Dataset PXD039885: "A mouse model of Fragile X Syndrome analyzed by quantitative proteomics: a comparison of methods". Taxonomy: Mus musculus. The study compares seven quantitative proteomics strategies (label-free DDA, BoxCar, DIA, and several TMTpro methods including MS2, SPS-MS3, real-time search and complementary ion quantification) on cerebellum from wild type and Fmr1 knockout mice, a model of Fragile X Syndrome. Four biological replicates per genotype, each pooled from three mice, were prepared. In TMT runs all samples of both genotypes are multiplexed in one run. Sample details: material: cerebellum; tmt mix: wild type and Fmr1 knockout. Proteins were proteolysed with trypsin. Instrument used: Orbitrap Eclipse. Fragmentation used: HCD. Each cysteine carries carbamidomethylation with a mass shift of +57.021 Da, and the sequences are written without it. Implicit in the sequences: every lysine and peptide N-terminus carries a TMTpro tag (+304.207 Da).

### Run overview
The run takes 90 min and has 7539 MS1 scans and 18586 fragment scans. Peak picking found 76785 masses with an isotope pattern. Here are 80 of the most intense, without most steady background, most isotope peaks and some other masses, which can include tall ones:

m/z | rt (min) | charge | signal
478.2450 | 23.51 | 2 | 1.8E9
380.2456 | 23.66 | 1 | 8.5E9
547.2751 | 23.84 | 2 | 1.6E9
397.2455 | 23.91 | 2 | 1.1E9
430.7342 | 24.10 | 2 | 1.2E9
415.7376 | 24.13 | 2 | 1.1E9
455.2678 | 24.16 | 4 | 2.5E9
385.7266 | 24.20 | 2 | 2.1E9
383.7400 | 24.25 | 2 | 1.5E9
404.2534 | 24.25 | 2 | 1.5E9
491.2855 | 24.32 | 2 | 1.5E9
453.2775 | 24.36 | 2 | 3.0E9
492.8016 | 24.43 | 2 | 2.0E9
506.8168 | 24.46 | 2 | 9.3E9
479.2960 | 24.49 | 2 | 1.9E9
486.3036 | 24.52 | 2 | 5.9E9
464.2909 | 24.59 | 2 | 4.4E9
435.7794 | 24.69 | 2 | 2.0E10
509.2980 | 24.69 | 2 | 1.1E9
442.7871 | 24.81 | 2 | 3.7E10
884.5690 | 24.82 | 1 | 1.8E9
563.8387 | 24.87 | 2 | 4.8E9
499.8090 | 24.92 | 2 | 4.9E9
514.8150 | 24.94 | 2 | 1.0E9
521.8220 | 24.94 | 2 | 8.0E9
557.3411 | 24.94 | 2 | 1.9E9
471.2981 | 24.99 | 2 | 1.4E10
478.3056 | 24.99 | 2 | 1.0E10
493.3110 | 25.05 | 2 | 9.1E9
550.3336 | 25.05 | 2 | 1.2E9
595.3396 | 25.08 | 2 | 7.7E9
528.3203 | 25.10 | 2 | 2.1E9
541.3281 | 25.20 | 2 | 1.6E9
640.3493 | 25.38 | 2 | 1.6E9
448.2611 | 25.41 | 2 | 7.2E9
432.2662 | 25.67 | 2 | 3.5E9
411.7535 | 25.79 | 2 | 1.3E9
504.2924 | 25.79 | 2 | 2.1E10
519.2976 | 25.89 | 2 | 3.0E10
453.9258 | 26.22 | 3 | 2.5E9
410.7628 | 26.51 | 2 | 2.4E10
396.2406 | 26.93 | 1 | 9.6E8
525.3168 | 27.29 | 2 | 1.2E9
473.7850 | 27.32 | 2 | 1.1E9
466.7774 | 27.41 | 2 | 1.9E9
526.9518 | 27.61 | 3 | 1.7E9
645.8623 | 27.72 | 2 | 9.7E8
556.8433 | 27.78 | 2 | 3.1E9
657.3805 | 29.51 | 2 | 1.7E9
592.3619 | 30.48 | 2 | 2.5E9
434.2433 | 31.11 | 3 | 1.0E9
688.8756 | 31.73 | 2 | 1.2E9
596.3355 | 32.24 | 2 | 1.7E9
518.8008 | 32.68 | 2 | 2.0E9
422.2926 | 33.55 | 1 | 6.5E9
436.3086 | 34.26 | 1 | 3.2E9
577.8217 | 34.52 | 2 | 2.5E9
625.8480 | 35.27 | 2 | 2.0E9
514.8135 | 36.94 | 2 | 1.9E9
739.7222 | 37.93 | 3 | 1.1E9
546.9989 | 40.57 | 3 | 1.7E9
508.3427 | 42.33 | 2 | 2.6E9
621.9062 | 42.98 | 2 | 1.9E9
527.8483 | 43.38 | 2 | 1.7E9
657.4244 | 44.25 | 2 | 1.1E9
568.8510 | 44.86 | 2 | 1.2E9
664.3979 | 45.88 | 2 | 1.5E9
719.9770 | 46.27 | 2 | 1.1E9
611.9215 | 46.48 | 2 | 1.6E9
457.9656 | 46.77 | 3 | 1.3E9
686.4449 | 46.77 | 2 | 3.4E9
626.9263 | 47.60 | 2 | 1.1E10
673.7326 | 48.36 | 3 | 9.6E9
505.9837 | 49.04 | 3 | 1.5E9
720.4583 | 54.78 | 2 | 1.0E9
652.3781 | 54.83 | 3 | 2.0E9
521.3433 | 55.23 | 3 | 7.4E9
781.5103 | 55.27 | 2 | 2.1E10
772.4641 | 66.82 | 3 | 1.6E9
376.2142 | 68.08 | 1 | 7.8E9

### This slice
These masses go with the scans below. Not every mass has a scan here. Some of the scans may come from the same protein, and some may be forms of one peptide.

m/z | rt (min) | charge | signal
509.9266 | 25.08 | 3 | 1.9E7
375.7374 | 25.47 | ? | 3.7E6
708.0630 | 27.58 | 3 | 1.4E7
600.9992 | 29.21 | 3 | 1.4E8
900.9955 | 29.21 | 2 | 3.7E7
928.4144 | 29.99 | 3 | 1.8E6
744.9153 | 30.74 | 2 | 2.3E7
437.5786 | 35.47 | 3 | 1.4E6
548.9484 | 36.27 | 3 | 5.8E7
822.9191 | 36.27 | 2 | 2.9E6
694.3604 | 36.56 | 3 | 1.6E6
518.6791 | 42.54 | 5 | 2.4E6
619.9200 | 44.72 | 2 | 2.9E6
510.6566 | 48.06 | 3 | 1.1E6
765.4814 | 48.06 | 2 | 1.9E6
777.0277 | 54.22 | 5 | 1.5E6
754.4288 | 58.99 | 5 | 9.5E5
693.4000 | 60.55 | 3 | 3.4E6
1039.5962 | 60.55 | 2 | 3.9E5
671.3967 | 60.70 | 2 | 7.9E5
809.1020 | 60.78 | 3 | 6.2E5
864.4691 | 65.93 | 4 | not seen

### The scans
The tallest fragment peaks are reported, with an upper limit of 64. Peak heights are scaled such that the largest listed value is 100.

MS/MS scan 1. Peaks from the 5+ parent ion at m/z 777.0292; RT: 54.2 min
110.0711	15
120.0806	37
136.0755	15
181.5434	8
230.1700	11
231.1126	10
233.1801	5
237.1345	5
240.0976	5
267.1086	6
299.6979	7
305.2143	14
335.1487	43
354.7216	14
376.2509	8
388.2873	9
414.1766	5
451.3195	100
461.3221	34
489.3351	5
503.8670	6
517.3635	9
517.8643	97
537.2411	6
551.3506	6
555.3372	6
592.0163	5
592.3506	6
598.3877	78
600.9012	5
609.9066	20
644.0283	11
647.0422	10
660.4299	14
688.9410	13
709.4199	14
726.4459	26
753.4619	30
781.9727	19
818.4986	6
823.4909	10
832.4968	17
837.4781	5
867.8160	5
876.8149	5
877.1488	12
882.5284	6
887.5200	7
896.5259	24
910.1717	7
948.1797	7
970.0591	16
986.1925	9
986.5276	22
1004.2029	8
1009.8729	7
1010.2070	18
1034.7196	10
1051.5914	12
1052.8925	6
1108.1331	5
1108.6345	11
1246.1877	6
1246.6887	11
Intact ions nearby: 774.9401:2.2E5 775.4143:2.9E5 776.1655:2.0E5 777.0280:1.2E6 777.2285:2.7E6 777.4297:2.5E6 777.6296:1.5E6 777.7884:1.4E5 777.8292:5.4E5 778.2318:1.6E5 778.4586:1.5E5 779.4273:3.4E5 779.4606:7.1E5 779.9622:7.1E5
Marked peaks: y1 (451.32); b4^2 (517.86); y2 (598.39); immonium F (120.08); b3^2 (461.32); b9^2 (753.46); y3 (726.45); b12^2 (896.53); b21^3 isotope (986.53); b6^2 (609.91); b10^2 (781.97); b22^3 isotope (1010.21); b11^2 (832.50); b13^2 (970.06); immonium Y (136.08); immonium H (110.07); cleaved tag (305.21); y3-17 (709.42); b7^2 (660.43); b8^2 (688.94); b18^3 isotope (877.15); b14^2 (1051.59); b17^2 isotope (1246.69); b15^2 isotope (1108.63); b11-18^2 (823.49); b4 (1034.72); b21^3 (986.19); b1 (376.25); b12-18^2 (887.52); b22^3 (1009.87); b20^3 (948.18); y2^2 (299.70); b17^2 (1246.19); int EH (267.11); int FEH (414.18); y4-17 (837.48); b18^3 (876.81); b2 (489.34); b15^2 (1108.13); int HV (237.13); b6-18^2 (600.90)
Assignment: ALKLPSTGEGTQFYLFEHVDNAQQFK, probability 0.99

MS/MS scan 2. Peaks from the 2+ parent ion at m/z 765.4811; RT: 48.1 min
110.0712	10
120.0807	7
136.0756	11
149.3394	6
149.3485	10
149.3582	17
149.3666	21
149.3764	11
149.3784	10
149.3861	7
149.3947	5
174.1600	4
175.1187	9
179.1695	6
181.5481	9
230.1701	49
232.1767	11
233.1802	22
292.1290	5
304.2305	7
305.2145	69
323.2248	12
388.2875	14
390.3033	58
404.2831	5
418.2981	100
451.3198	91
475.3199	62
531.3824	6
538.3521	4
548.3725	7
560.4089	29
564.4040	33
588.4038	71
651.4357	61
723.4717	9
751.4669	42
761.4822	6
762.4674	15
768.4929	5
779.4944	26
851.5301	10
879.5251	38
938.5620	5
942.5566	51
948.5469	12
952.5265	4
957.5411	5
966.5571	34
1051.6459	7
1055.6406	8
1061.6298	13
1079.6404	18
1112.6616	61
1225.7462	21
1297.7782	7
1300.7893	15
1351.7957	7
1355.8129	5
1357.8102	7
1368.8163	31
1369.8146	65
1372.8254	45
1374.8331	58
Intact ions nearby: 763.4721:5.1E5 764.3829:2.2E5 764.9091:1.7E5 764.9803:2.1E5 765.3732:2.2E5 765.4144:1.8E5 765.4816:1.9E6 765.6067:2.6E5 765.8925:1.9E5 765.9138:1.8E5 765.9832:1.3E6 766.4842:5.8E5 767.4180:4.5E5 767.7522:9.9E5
Marked peaks: b1 (418.30); y1 (451.32); b3 (588.40); cleaved tag (305.21); b2 (475.32); y3 (651.44); y7 (1112.66); a1 (390.30); y5 (942.56); b4 (751.47); b5 (879.53); b6 (966.56); y2 (564.40); a3 (560.41); y4 (779.49); b7 (1079.64); y4-17 (762.47); b7-18 (1061.63); b6-18 (948.55); immonium Y (136.08); a5 (851.53); a4 (723.47); y6 (1055.64); a7 (1051.65); y4-18 (761.48); a6 (938.56); int YQ (292.13)
Assignment: IGIYQSLK, probability 0.99

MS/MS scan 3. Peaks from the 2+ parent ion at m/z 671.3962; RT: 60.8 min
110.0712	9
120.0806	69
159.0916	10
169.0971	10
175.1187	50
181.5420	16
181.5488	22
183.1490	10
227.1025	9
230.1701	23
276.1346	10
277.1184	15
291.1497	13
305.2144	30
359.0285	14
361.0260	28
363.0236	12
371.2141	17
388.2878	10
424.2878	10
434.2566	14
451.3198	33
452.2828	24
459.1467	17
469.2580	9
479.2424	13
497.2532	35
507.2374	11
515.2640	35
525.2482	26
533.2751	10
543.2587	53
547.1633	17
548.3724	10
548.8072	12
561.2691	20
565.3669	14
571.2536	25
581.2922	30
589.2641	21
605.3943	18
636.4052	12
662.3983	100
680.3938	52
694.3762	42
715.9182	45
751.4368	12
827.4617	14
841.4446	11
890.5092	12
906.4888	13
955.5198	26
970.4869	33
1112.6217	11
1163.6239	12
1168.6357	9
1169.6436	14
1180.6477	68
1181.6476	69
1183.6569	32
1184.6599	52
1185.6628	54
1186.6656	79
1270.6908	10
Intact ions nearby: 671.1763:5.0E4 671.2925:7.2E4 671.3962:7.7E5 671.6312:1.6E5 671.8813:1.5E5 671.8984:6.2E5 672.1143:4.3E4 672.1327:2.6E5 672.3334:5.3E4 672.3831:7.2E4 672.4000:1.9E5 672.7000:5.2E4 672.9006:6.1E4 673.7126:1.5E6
Marked peaks: y5 (662.40); immonium F (120.08); b3 (680.39); y1 (175.12); cleaved tag (305.21); b5 (955.52); b1 (452.28); b2 (565.37); b4 (827.46); y7 (890.51); a1 (424.29)
Assignment: FLDFQVLR, probability 0.99

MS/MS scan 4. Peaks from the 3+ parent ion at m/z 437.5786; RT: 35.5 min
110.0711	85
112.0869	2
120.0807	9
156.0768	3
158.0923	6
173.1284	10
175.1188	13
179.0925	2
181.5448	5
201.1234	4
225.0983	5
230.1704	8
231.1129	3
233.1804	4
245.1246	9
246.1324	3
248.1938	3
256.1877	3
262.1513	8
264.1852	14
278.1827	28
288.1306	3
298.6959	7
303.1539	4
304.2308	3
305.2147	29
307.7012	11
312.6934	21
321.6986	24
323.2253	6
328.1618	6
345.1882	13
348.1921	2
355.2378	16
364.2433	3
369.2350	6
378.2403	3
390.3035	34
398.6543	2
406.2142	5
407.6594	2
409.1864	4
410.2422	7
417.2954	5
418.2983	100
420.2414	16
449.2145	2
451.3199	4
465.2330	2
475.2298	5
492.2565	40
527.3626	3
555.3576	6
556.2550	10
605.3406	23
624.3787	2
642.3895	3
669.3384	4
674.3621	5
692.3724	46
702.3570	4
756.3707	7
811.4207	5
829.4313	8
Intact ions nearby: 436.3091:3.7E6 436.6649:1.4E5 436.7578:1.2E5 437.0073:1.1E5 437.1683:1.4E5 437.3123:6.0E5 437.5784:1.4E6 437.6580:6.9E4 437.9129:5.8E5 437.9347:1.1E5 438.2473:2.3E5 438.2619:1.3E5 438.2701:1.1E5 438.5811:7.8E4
Marked peaks: b1 (418.30); immonium H (110.07); y6-64 (692.37); y4-64 (492.26); a1 (390.30); cleaved tag (305.21); b2^2 (278.18); b3^2 (321.70); y5-64 (605.34); b3-18^2 (312.69); y3-64 (345.19); y1 (175.12); y4 (556.26); int SL-28 (173.13); immonium F (120.08); y2-17 (245.12); y7-64 (829.43); y2 (262.15); y6 (756.37); b4-18^2 (369.24); b2 (555.36); y1-17 (158.09); int HS (225.10); y5 (669.34); y3 (409.19); int SL (201.12); b3 (642.39); a2 (527.36); b4^2 (378.24); int SLF (348.19); immonium R-17 (112.09); b3-18 (624.38)
Assignment: LHSLFM[Oxidation]SR, probability 0.99

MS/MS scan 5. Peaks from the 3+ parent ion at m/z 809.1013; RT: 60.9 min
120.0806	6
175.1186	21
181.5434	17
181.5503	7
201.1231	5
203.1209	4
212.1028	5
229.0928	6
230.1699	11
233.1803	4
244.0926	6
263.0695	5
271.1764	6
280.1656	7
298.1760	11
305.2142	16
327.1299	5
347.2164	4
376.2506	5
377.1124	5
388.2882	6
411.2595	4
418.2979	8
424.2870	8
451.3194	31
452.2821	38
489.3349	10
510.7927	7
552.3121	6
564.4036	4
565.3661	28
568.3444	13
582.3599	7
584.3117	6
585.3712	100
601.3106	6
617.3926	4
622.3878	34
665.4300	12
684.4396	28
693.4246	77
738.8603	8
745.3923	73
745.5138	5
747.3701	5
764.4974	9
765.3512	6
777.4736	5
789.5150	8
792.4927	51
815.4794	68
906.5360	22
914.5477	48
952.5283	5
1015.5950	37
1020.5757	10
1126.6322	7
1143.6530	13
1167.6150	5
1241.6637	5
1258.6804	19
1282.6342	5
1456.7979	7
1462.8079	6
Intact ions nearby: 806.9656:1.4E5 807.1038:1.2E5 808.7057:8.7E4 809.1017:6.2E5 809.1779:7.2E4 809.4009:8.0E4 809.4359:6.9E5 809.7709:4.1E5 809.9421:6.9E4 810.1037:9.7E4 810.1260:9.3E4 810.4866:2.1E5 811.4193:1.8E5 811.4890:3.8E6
Marked peaks: y5 (585.37); b4 (693.42); y7 (815.48); b5 (792.49); y8 (914.55); b1 (452.28); y9 (1015.60); b3 (622.39); b2 (565.37); y6 (684.44); b6 (906.54); y1 (175.12); y11 (1258.68); cleaved tag (305.21); y10 (1143.65); y5-17 (568.34); a4 (665.43); int PSL (298.18); b7 (1020.58); a5 (764.50); a1 (424.29); y10-17 (1126.63); int PSL-18 (280.17); int NN (229.09); y2-17 (271.18); int DQ (244.09); immonium F (120.08); int TV (201.12); y11-17 (1241.66); int M[Oxidation]D (263.07); b9 (1282.63); b8 (1167.62); int NM[Oxidation]D (377.11); int PSLL (411.26)
Assignment: FIGAVNNM[Oxidation]DQTVMVPSLLR, probability 0.99

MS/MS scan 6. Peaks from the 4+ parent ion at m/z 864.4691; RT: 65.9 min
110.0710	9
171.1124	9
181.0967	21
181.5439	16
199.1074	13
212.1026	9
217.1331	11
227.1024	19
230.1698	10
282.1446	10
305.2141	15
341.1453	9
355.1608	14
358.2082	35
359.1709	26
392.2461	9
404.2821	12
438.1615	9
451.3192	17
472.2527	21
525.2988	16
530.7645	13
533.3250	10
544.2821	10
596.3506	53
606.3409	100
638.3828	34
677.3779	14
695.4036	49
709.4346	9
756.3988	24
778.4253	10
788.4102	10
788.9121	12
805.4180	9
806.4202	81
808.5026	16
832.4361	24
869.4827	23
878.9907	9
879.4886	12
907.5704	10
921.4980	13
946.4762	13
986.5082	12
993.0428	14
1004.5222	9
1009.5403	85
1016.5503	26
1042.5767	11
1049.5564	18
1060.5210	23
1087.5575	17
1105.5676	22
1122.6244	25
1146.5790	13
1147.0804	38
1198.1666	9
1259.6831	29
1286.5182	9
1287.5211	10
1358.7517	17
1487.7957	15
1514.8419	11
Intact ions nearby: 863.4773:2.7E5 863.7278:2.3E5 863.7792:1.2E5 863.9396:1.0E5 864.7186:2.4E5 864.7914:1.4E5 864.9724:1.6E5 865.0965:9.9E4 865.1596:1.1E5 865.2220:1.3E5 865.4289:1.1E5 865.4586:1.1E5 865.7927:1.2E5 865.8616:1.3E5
Marked peaks: b3 (606.34); y9 (1009.54); y11 (1259.68); y10 (1122.62); b5 (832.44); b7 (1060.52); y12 (1358.75); cleaved tag (305.21); y18^2 (993.04); b6 (946.48); y16^2 isotope (879.49); y14 (1514.84); y19^2 (1042.58); y16^2 (878.99); int PEN (341.15); immonium H (110.07); b1 (392.25); y22^2 (1198.17)
Assignment: SVDPENNPTLVEVLEGVVHLPETVHTAVR, probability 0.90

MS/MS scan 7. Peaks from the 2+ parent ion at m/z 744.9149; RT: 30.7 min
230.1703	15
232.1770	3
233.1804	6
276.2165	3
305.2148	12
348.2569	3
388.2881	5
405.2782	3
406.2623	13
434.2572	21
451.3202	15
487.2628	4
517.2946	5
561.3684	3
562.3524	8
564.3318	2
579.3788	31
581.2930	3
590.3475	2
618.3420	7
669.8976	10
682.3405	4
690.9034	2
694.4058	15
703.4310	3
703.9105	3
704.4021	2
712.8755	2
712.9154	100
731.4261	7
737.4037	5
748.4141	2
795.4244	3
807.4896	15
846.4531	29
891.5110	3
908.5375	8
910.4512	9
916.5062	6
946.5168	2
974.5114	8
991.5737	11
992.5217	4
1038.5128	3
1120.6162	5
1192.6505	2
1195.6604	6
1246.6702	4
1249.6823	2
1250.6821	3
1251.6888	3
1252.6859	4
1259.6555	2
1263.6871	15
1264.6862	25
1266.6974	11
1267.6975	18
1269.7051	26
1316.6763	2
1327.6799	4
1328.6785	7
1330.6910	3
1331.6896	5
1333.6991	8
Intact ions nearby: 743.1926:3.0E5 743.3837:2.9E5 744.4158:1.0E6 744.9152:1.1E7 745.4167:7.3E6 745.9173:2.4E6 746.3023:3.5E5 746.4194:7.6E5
Marked peaks: precursor-64^2 (712.92); y2 (579.38); b5-64 (846.45); b1 (434.26); y1 (451.32); y4 (807.49); y3 (694.41); a1 (406.26); cleaved tag (305.21); y6-64 (991.57); b5 (910.45); y2-17 (562.35); b6-64 (974.51); y5 (908.54); b4-64 (731.43); b3-64 (618.34); b2-64 (517.29); b3 (682.34); b4 (795.42); y2-18 (561.37); b2 (581.29); b6 (1038.51); y5-17 (891.51)
Assignment: EM[Oxidation]TLDQK, probability 0.99

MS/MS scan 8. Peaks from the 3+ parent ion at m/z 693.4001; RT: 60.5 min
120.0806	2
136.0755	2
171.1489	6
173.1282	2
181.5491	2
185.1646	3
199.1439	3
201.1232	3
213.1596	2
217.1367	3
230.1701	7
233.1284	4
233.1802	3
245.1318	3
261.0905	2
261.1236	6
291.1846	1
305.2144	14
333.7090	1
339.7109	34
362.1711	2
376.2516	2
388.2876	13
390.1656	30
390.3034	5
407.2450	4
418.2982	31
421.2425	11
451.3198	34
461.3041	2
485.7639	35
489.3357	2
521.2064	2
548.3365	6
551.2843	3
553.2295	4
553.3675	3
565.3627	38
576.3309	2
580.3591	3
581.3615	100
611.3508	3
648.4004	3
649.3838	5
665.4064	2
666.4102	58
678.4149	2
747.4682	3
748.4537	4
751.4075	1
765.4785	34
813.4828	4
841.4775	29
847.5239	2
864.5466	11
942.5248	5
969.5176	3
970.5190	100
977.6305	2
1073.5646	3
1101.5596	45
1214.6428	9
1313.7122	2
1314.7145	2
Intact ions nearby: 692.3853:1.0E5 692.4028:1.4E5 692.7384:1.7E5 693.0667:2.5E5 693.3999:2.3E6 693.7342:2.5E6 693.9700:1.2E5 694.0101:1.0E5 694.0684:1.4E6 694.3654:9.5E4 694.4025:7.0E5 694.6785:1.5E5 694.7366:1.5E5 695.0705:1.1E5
Marked peaks: b2 (581.36); b5 (970.52); y3 (666.41); b6 (1101.56); y2 (565.36); y1 (451.32); y4 (765.48); b1 (418.30); int PYE (390.17); b4 (841.48); cleaved tag (305.21); y5 (864.55); b7 (1214.64); int VV-28 (171.15); y2-17 (548.34); int YP (261.12); y3-17 (649.38); a1 (390.30); a5 (942.52); int YPYE (553.23); int YP-28 (233.13); y4-17 (748.45); a4 (813.48); a6 (1073.56); int ML (245.13); int ML-28 (217.14); int VT (201.12); y3-18 (648.40); int VV (199.14); y4-18 (747.47); a2 (553.37); int LV-28 (185.16); int VT-28 (173.13); int PYEM (521.21); immonium Y (136.08); int LV (213.16); int EM (261.09); b8 isotope (1314.71); b8 (1313.71); b3 (678.41); y5-17 (847.52); y6 (977.63); y3^2 (333.71)
Assignment: IYPYEMLVVTNK, probability 0.99

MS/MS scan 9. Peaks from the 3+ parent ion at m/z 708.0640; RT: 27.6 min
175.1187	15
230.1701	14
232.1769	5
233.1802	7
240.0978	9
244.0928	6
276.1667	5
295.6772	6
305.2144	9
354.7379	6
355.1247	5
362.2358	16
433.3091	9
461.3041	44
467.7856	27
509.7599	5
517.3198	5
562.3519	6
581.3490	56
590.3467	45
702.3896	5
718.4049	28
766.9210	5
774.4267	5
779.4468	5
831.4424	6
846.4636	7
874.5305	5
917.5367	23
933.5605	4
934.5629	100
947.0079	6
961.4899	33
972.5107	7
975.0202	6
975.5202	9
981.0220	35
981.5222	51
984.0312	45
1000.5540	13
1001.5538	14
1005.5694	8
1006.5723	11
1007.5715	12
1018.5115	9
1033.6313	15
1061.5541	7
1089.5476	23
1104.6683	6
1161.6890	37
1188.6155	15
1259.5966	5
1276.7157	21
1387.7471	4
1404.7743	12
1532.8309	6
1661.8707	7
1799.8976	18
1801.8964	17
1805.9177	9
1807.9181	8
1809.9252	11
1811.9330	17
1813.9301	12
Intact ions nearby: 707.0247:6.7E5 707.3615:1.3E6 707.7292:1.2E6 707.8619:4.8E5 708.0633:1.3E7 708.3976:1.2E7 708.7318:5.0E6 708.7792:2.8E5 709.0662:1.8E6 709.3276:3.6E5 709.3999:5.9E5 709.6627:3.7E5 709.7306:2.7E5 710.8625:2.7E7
Marked peaks: y5 (934.56); y8^2 (581.35); b3 (590.35); b2 (461.30); y8 (1161.69); b6 (961.49); b4 (718.40); y5^2 (467.79); b8 (1089.55); y5-17 (917.54); y9 (1276.72); b1 (362.24); b9 (1188.62); y6 (1033.63); y1 (175.12); y10 (1404.77); b7 (1018.51); a2 (433.31); cleaved tag (305.21); y12 (1661.87); a8 (1061.55); b5 (846.46); y11 (1532.83); int QD (244.09); y12^2 (831.44); y7 (1104.67); y3^2 (354.74); a3 (562.35); y11^2 (766.92); precursor-17^3 (702.39); y2 (276.17); y6^2 (517.32); y10-17 (1387.75)
Assignment: GVEQQDGAVPEKTR, probability 0.99

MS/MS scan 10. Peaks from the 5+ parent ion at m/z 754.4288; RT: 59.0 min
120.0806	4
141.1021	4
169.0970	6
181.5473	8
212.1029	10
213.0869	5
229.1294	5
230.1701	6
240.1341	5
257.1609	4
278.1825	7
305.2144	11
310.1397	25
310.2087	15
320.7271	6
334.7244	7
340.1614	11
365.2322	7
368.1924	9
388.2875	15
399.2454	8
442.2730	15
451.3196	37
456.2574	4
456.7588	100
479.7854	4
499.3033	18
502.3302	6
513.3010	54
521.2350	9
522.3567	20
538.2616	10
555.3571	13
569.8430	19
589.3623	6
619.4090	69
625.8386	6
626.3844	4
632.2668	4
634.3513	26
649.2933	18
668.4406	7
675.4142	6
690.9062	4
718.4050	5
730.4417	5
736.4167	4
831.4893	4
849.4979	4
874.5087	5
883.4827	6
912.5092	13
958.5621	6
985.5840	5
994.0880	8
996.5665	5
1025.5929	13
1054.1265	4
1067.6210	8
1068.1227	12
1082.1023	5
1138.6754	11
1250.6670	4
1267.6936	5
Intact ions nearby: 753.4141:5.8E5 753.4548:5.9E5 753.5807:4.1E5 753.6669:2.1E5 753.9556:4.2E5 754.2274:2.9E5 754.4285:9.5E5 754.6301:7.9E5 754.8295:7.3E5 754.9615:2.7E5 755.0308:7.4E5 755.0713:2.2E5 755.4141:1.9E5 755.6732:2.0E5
Marked peaks: b5^2 (456.76); y3 (619.41); b6^2 (513.30); y1 (451.32); y9^2 (634.35); int PPD (310.14); y2 (522.36); b7^2 (569.84); int PPDPNQ (649.29); b1 (442.27); y3^2 (310.21); b2 (555.36); b5 (912.51); b6 (1025.59); b13^2 isotope (1068.12); int PNQ (340.16); b7 (1138.68); cleaved tag (305.21); int PN (212.10); int PAAQ (368.19); int PPDPN (521.24); b12^2 (994.09); b4^2 (399.25); b13^2 (1067.62); b3 (668.44); b2^2 (278.18); b3^2 (334.72); y6 (958.56); int PA (169.10); y9-17^2 (625.84); y4-17 (730.44); y9 (1267.69); int PAA (240.13); int PD (213.09); b12-17^2 (985.58); b8^2 (626.38); y6^2 (479.79); b9^2 (690.91); int PA-28 (141.10); y9-17 (1250.67); int ESSK (736.42); immonium F (120.08)
Assignment: HLIEDLIIESSKFPAAQPPDPNQPAK, probability 0.99

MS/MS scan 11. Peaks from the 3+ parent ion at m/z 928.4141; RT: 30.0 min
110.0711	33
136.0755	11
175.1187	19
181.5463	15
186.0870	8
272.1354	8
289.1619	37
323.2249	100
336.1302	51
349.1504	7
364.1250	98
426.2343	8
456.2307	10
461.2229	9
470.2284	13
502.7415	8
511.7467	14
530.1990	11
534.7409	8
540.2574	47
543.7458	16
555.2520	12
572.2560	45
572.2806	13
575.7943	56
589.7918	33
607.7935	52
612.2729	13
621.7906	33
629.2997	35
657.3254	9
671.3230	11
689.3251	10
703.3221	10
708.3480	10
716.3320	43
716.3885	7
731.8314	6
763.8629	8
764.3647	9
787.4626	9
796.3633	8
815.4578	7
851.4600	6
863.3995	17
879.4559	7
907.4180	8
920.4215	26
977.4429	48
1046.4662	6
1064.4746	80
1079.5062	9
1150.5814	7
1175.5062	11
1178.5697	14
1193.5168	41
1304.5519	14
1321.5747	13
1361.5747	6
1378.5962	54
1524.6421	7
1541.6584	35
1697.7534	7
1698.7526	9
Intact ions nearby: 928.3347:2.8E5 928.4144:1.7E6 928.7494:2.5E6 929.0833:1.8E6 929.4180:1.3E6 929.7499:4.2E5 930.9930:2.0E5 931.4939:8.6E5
Marked peaks: y11 (1064.47); y14 (1378.60); y10 (977.44); b8^2 (572.26); y7 (716.33); y12 (1193.52); y2 (289.16); y15 (1541.66); y6 (629.30); b9^2 (621.79); immonium H (110.07); y9 (920.42); y1 (175.12); y8 (863.40); b7^2 (543.75); y13-17 (1304.55); b9-64 (1178.57); y6-17 (612.27); b6^2 (470.23); y5 (572.28); y13 (1321.57); y5-17 (555.25); y12-18 (1175.51); immonium Y (136.08); b10^2 (703.32); y17 isotope (1698.75); b8-64 (1079.51); b6-18^2 (461.22); y2-17 (272.14); b7-18^2 (534.74); int GQ (186.09); y17 (1697.75); int YGQ (349.15); y15-17 (1524.64); y14-17 (1361.57); y11-18 (1046.47); b11^2 (731.83)
Assignment: Q[Ammonia-loss]DHPSSM[Oxidation]GVYGQESGGFSGPGENR, probability 0.65

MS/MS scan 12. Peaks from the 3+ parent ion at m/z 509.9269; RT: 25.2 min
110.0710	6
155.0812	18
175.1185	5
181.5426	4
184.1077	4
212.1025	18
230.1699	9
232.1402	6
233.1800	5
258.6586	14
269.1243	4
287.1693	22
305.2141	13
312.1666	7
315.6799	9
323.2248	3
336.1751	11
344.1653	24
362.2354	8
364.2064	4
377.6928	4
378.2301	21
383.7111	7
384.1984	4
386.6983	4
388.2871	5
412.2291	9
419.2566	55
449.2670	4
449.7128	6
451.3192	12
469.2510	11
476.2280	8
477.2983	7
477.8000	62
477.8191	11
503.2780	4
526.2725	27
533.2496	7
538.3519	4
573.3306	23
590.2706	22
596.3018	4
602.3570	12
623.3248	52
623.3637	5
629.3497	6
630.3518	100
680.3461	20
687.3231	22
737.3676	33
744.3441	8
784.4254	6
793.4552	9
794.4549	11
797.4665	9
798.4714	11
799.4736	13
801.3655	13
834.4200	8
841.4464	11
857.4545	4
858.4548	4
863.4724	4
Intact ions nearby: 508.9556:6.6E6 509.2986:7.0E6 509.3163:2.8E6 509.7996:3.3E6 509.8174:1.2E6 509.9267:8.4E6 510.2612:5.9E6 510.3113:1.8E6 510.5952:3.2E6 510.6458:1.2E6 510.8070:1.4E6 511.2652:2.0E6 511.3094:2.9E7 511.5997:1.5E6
Marked peaks: b5 (630.35); b2 (419.26); y7-64 (623.32); y9-64 (737.37); y6-64 (526.27); y7^2 (344.17); b4 (573.33); y7 (687.32); y6 (590.27); y8-64 (680.35); int GPG (212.10); y9 (801.37); cleaved tag (305.21); a5 (602.36); y5-64 (469.25); b8 (841.45); y4-64 (412.23); b1 (362.24); y4 (476.23); y10-64 (834.42); y8 (744.34); y5 (533.25); y7-64^2 (312.17); y2 (232.14); b7 (784.43); y10^2 (449.71); y1 (175.12); int GPGG (269.12)
Assignment: GGPGGPGGPGGPM[Oxidation]GR, probability 0.99

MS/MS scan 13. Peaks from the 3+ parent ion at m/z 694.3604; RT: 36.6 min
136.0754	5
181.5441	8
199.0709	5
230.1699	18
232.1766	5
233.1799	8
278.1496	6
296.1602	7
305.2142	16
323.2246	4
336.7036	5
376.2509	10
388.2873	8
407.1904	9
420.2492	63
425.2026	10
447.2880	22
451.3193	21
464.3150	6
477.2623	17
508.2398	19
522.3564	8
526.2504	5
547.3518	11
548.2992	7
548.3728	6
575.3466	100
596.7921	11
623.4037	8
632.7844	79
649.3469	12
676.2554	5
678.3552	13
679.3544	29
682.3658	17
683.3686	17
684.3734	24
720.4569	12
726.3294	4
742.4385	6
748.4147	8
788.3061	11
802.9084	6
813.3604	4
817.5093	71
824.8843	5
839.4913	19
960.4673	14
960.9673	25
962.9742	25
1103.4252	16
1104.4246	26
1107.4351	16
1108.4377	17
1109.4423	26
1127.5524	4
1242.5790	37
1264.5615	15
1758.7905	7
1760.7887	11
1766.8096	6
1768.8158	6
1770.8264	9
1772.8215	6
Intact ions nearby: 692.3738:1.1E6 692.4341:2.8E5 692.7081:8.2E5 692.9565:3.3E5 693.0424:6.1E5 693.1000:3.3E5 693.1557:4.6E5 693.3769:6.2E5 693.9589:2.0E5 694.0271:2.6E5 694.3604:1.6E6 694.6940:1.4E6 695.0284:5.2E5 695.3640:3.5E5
Marked peaks: y5 (817.51); y1 (451.32); b2 (477.26); cleaved tag (305.21); b9 (1264.56); b4 (649.35); y4 (720.46); y2 (522.36); y3 (623.40); b5 (748.41); b3 (548.30); y12^2 (802.91); immonium Y (136.08); b8 (1127.55)
Assignment: GDATVSYEDPPTAK with a sodium ion in place of a proton (+21.982 Da); the site is not settled, probability 0.90

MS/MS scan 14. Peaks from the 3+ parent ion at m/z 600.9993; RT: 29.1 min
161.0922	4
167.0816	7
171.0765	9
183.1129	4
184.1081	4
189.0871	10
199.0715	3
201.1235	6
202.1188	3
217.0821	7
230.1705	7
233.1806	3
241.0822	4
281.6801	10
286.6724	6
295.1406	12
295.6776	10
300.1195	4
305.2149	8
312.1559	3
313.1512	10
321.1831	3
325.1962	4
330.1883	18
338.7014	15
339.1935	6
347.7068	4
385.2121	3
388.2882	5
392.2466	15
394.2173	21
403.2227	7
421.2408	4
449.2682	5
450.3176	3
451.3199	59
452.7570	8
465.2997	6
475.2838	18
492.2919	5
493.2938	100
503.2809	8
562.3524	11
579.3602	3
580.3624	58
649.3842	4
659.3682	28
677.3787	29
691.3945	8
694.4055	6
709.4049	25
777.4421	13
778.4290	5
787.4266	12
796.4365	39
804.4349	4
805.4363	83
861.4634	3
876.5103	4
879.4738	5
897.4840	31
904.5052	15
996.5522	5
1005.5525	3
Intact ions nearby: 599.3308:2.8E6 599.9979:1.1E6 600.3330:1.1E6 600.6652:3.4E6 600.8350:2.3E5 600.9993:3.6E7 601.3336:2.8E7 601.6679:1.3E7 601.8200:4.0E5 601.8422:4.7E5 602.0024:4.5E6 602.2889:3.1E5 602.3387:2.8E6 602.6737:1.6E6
Marked peaks: b2 (493.29); b5 (805.44); y1 (451.32); y2 (580.36); y4 (796.44); y5 (897.48); b4 (677.38); b4-18 (659.37); y3 (709.40); b2-18 (475.28); b6 (904.51); b1 (392.25); a5 (777.44); int PSQ-18 (295.14); b5-18 (787.43); a3 (562.35); int TS (189.09); y2-18^2 (281.68); int PSQ (313.15); int TS-18 (171.08); cleaved tag (305.21); y3-18 (691.39); int SE (217.08); a2 (465.30); int VT (201.12); y4-18 (778.43); y6 (996.55); y5-18 (879.47); a4 (649.38); a6 (876.51); int VT-18 (183.11); int TS-28 (161.09); b7 (1005.55); int SE-18 (199.07)
Assignment: STPSQVTSEEK, probability 0.99

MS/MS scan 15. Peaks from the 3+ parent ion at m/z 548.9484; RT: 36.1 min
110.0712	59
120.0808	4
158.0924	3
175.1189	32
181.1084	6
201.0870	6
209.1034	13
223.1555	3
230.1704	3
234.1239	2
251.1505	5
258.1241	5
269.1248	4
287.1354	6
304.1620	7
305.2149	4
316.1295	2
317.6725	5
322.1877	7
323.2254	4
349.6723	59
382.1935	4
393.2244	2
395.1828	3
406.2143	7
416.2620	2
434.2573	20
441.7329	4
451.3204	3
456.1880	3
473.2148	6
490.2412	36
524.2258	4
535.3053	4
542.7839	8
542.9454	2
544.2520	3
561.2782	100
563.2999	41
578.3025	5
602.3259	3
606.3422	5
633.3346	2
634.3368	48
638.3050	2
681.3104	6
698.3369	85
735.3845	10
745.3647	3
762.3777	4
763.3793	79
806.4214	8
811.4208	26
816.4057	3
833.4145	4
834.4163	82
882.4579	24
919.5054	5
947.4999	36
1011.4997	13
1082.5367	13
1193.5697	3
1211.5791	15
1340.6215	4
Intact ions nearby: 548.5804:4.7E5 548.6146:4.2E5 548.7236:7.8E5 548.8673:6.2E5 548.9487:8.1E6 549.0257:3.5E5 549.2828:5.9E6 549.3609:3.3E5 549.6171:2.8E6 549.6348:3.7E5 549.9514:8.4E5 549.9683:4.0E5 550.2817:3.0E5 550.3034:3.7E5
Marked peaks: y4 (561.28); y5 (698.34); b5 (834.42); b4 (763.38); immonium H (110.07); y5^2 (349.67); b3 (634.34); b2 (563.30); b6 (947.50); y3 (490.24); y1 (175.12); y6 (811.42); y7 (882.46); b1 (434.26); y10 (1211.58); y8 (1011.50); y9 (1082.54); int HA (209.10); a4 (735.38); a5 (806.42); b7^2 (542.78); y2 (304.16); y6^2 (406.21); int ALH (322.19); int EA (201.09); y5-17 (681.31); y3-17 (473.21); int HA-28 (181.11); y2-17 (287.14); b8^2 (578.30); a6 (919.51); int LH (251.15); a3 (606.34); int AW (258.12); cleaved tag (305.21); y7^2 (441.73); a2 (535.31); int HAWE (524.23); y4-17 (544.25); y10-18 (1193.57); y1-17 (158.09); b4-18 (745.36); int HAW (395.18); b5-18 (816.41); int LH-28 (223.16); int ALHA (393.22); int WE (316.13); precursor-18^3 (542.95)
Assignment: EEAEALHAWER, probability 0.99

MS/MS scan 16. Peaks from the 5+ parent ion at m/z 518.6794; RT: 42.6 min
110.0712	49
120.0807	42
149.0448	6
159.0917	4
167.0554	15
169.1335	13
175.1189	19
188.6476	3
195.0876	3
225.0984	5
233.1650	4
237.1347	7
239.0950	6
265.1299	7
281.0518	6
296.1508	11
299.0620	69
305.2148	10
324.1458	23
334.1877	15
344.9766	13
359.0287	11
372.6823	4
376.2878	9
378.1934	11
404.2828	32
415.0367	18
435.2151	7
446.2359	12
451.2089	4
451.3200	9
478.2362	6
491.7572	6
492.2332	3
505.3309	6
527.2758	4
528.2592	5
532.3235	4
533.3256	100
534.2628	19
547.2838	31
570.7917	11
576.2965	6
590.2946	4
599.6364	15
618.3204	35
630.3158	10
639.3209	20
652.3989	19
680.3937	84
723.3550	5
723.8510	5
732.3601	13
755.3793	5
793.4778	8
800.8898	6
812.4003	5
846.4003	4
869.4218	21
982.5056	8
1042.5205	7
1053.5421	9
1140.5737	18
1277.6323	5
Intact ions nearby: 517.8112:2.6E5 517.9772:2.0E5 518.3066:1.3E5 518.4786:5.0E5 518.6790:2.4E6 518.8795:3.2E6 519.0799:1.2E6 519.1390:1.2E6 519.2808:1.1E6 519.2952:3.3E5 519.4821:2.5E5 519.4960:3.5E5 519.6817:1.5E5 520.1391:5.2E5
Marked peaks: b2 (533.33); b3 (680.39); immonium H (110.07); immonium F (120.08); y6 (618.32); b1 (404.28); y5 (547.28); int HW (324.15); y9 (869.42); y13^2 (639.32); y15^3 (534.26); a3 (652.40); y1 (175.12); y12 (1140.57); y17^3 (599.64); int PVH (334.19); y14^2 (732.36); y4 (446.24); y12^2 (570.79); y7^2 (378.19); int HW-28 (296.15); y13-18^2 (630.32); cleaved tag (305.21); y11 (1053.54); a1 (376.29); y10 (982.51); b4 (793.48); y9^2 (435.22); int VH (237.13); y15^2 (800.89); a2 (505.33); y10^2 (491.76); y14-17^2 (723.85); y13 (1277.63); y8 (812.40); int HS (225.10); y14-18^2 (723.36); y7 (755.38); immonium W (159.09); y11^2 (527.28); int GH (195.09)
Assignment: VEFLPVHWHSALGGHATGVDR, probability 0.99

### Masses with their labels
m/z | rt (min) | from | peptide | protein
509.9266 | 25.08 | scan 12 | GGPGGPGGPGGPM[Oxidation]GR | Ewsr1
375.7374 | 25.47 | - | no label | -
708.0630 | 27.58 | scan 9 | GVEQQDGAVPEKTR | Map1a
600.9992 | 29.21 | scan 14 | STPSQVTSEEK | Map1a
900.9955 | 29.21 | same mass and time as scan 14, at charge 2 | STPSQVTSEEK | Map1a
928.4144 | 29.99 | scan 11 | Q[Ammonia-loss]DHPSSM[Oxidation]GVYGQESGGFSGPGENR (uncertain) | Ewsr1, if the peptide is right
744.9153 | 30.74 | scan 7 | EM[Oxidation]TLDQK | Map1a
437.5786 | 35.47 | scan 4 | LHSLFM[Oxidation]SR | Sec23ip
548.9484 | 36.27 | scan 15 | EEAEALHAWER | Map1a
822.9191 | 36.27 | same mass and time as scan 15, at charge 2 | EEAEALHAWER | Map1a
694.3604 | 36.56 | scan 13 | GDATVSYEDPPTAK + a sodium ion in place of a proton (+21.982 Da) (site open) | Ewsr1
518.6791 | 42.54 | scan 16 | VEFLPVHWHSALGGHATGVDR | Sec23ip
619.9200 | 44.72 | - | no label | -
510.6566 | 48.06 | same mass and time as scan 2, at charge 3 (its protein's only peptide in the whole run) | IGIYQSLK | Slc25a14 (rests on one peptide)
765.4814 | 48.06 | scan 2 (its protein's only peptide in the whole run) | IGIYQSLK | Slc25a14 (rests on one peptide)
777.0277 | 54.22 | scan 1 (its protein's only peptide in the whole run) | ALKLPSTGEGTQFYLFEHVDNAQQFK | Hmox2 (rests on one peptide)
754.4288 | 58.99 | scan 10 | HLIEDLIIESSKFPAAQPPDPNQPAK | Dmtn
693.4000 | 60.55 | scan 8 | IYPYEMLVVTNK | Dmtn
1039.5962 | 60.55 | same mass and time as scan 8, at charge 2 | IYPYEMLVVTNK | Dmtn
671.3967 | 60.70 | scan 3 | FLDFQVLR | Magee1
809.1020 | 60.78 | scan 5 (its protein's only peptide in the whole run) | FIGAVNNM[Oxidation]DQTVMVPSLLR | Mid1ip1 (rests on one peptide)
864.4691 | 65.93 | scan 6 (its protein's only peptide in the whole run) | SVDPENNPTLVEVLEGVVHLPETVHTAVR | Tnpo3 (rests on one peptide)

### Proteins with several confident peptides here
- Scans 4 and 16: 2 peptides of SEC23-interacting protein (Sec23ip, Q6NZC7). These scans cover residues 491-511 and 558-565 of its 998 residues.
- Scans 7, 9, 14 and 15: 4 peptides of Microtubule-associated protein 1A (Map1a, Q9QYR6). These scans cover residues 1573-1579, 1586-1599, 2358-2368 and 2623-2633 of its 2776 residues.
- Scans 8 and 10: 2 peptides of Dematin (Dmtn, Q9WV69). These scans cover residues 161-186 and 342-353 of its 405 residues.
- Scans 12 and 13: 2 peptides of RNA-binding protein EWS (Ewsr1, Q61545). These scans cover residues 410-423 and 471-485 of its 655 residues. Scan 11 may belong here too.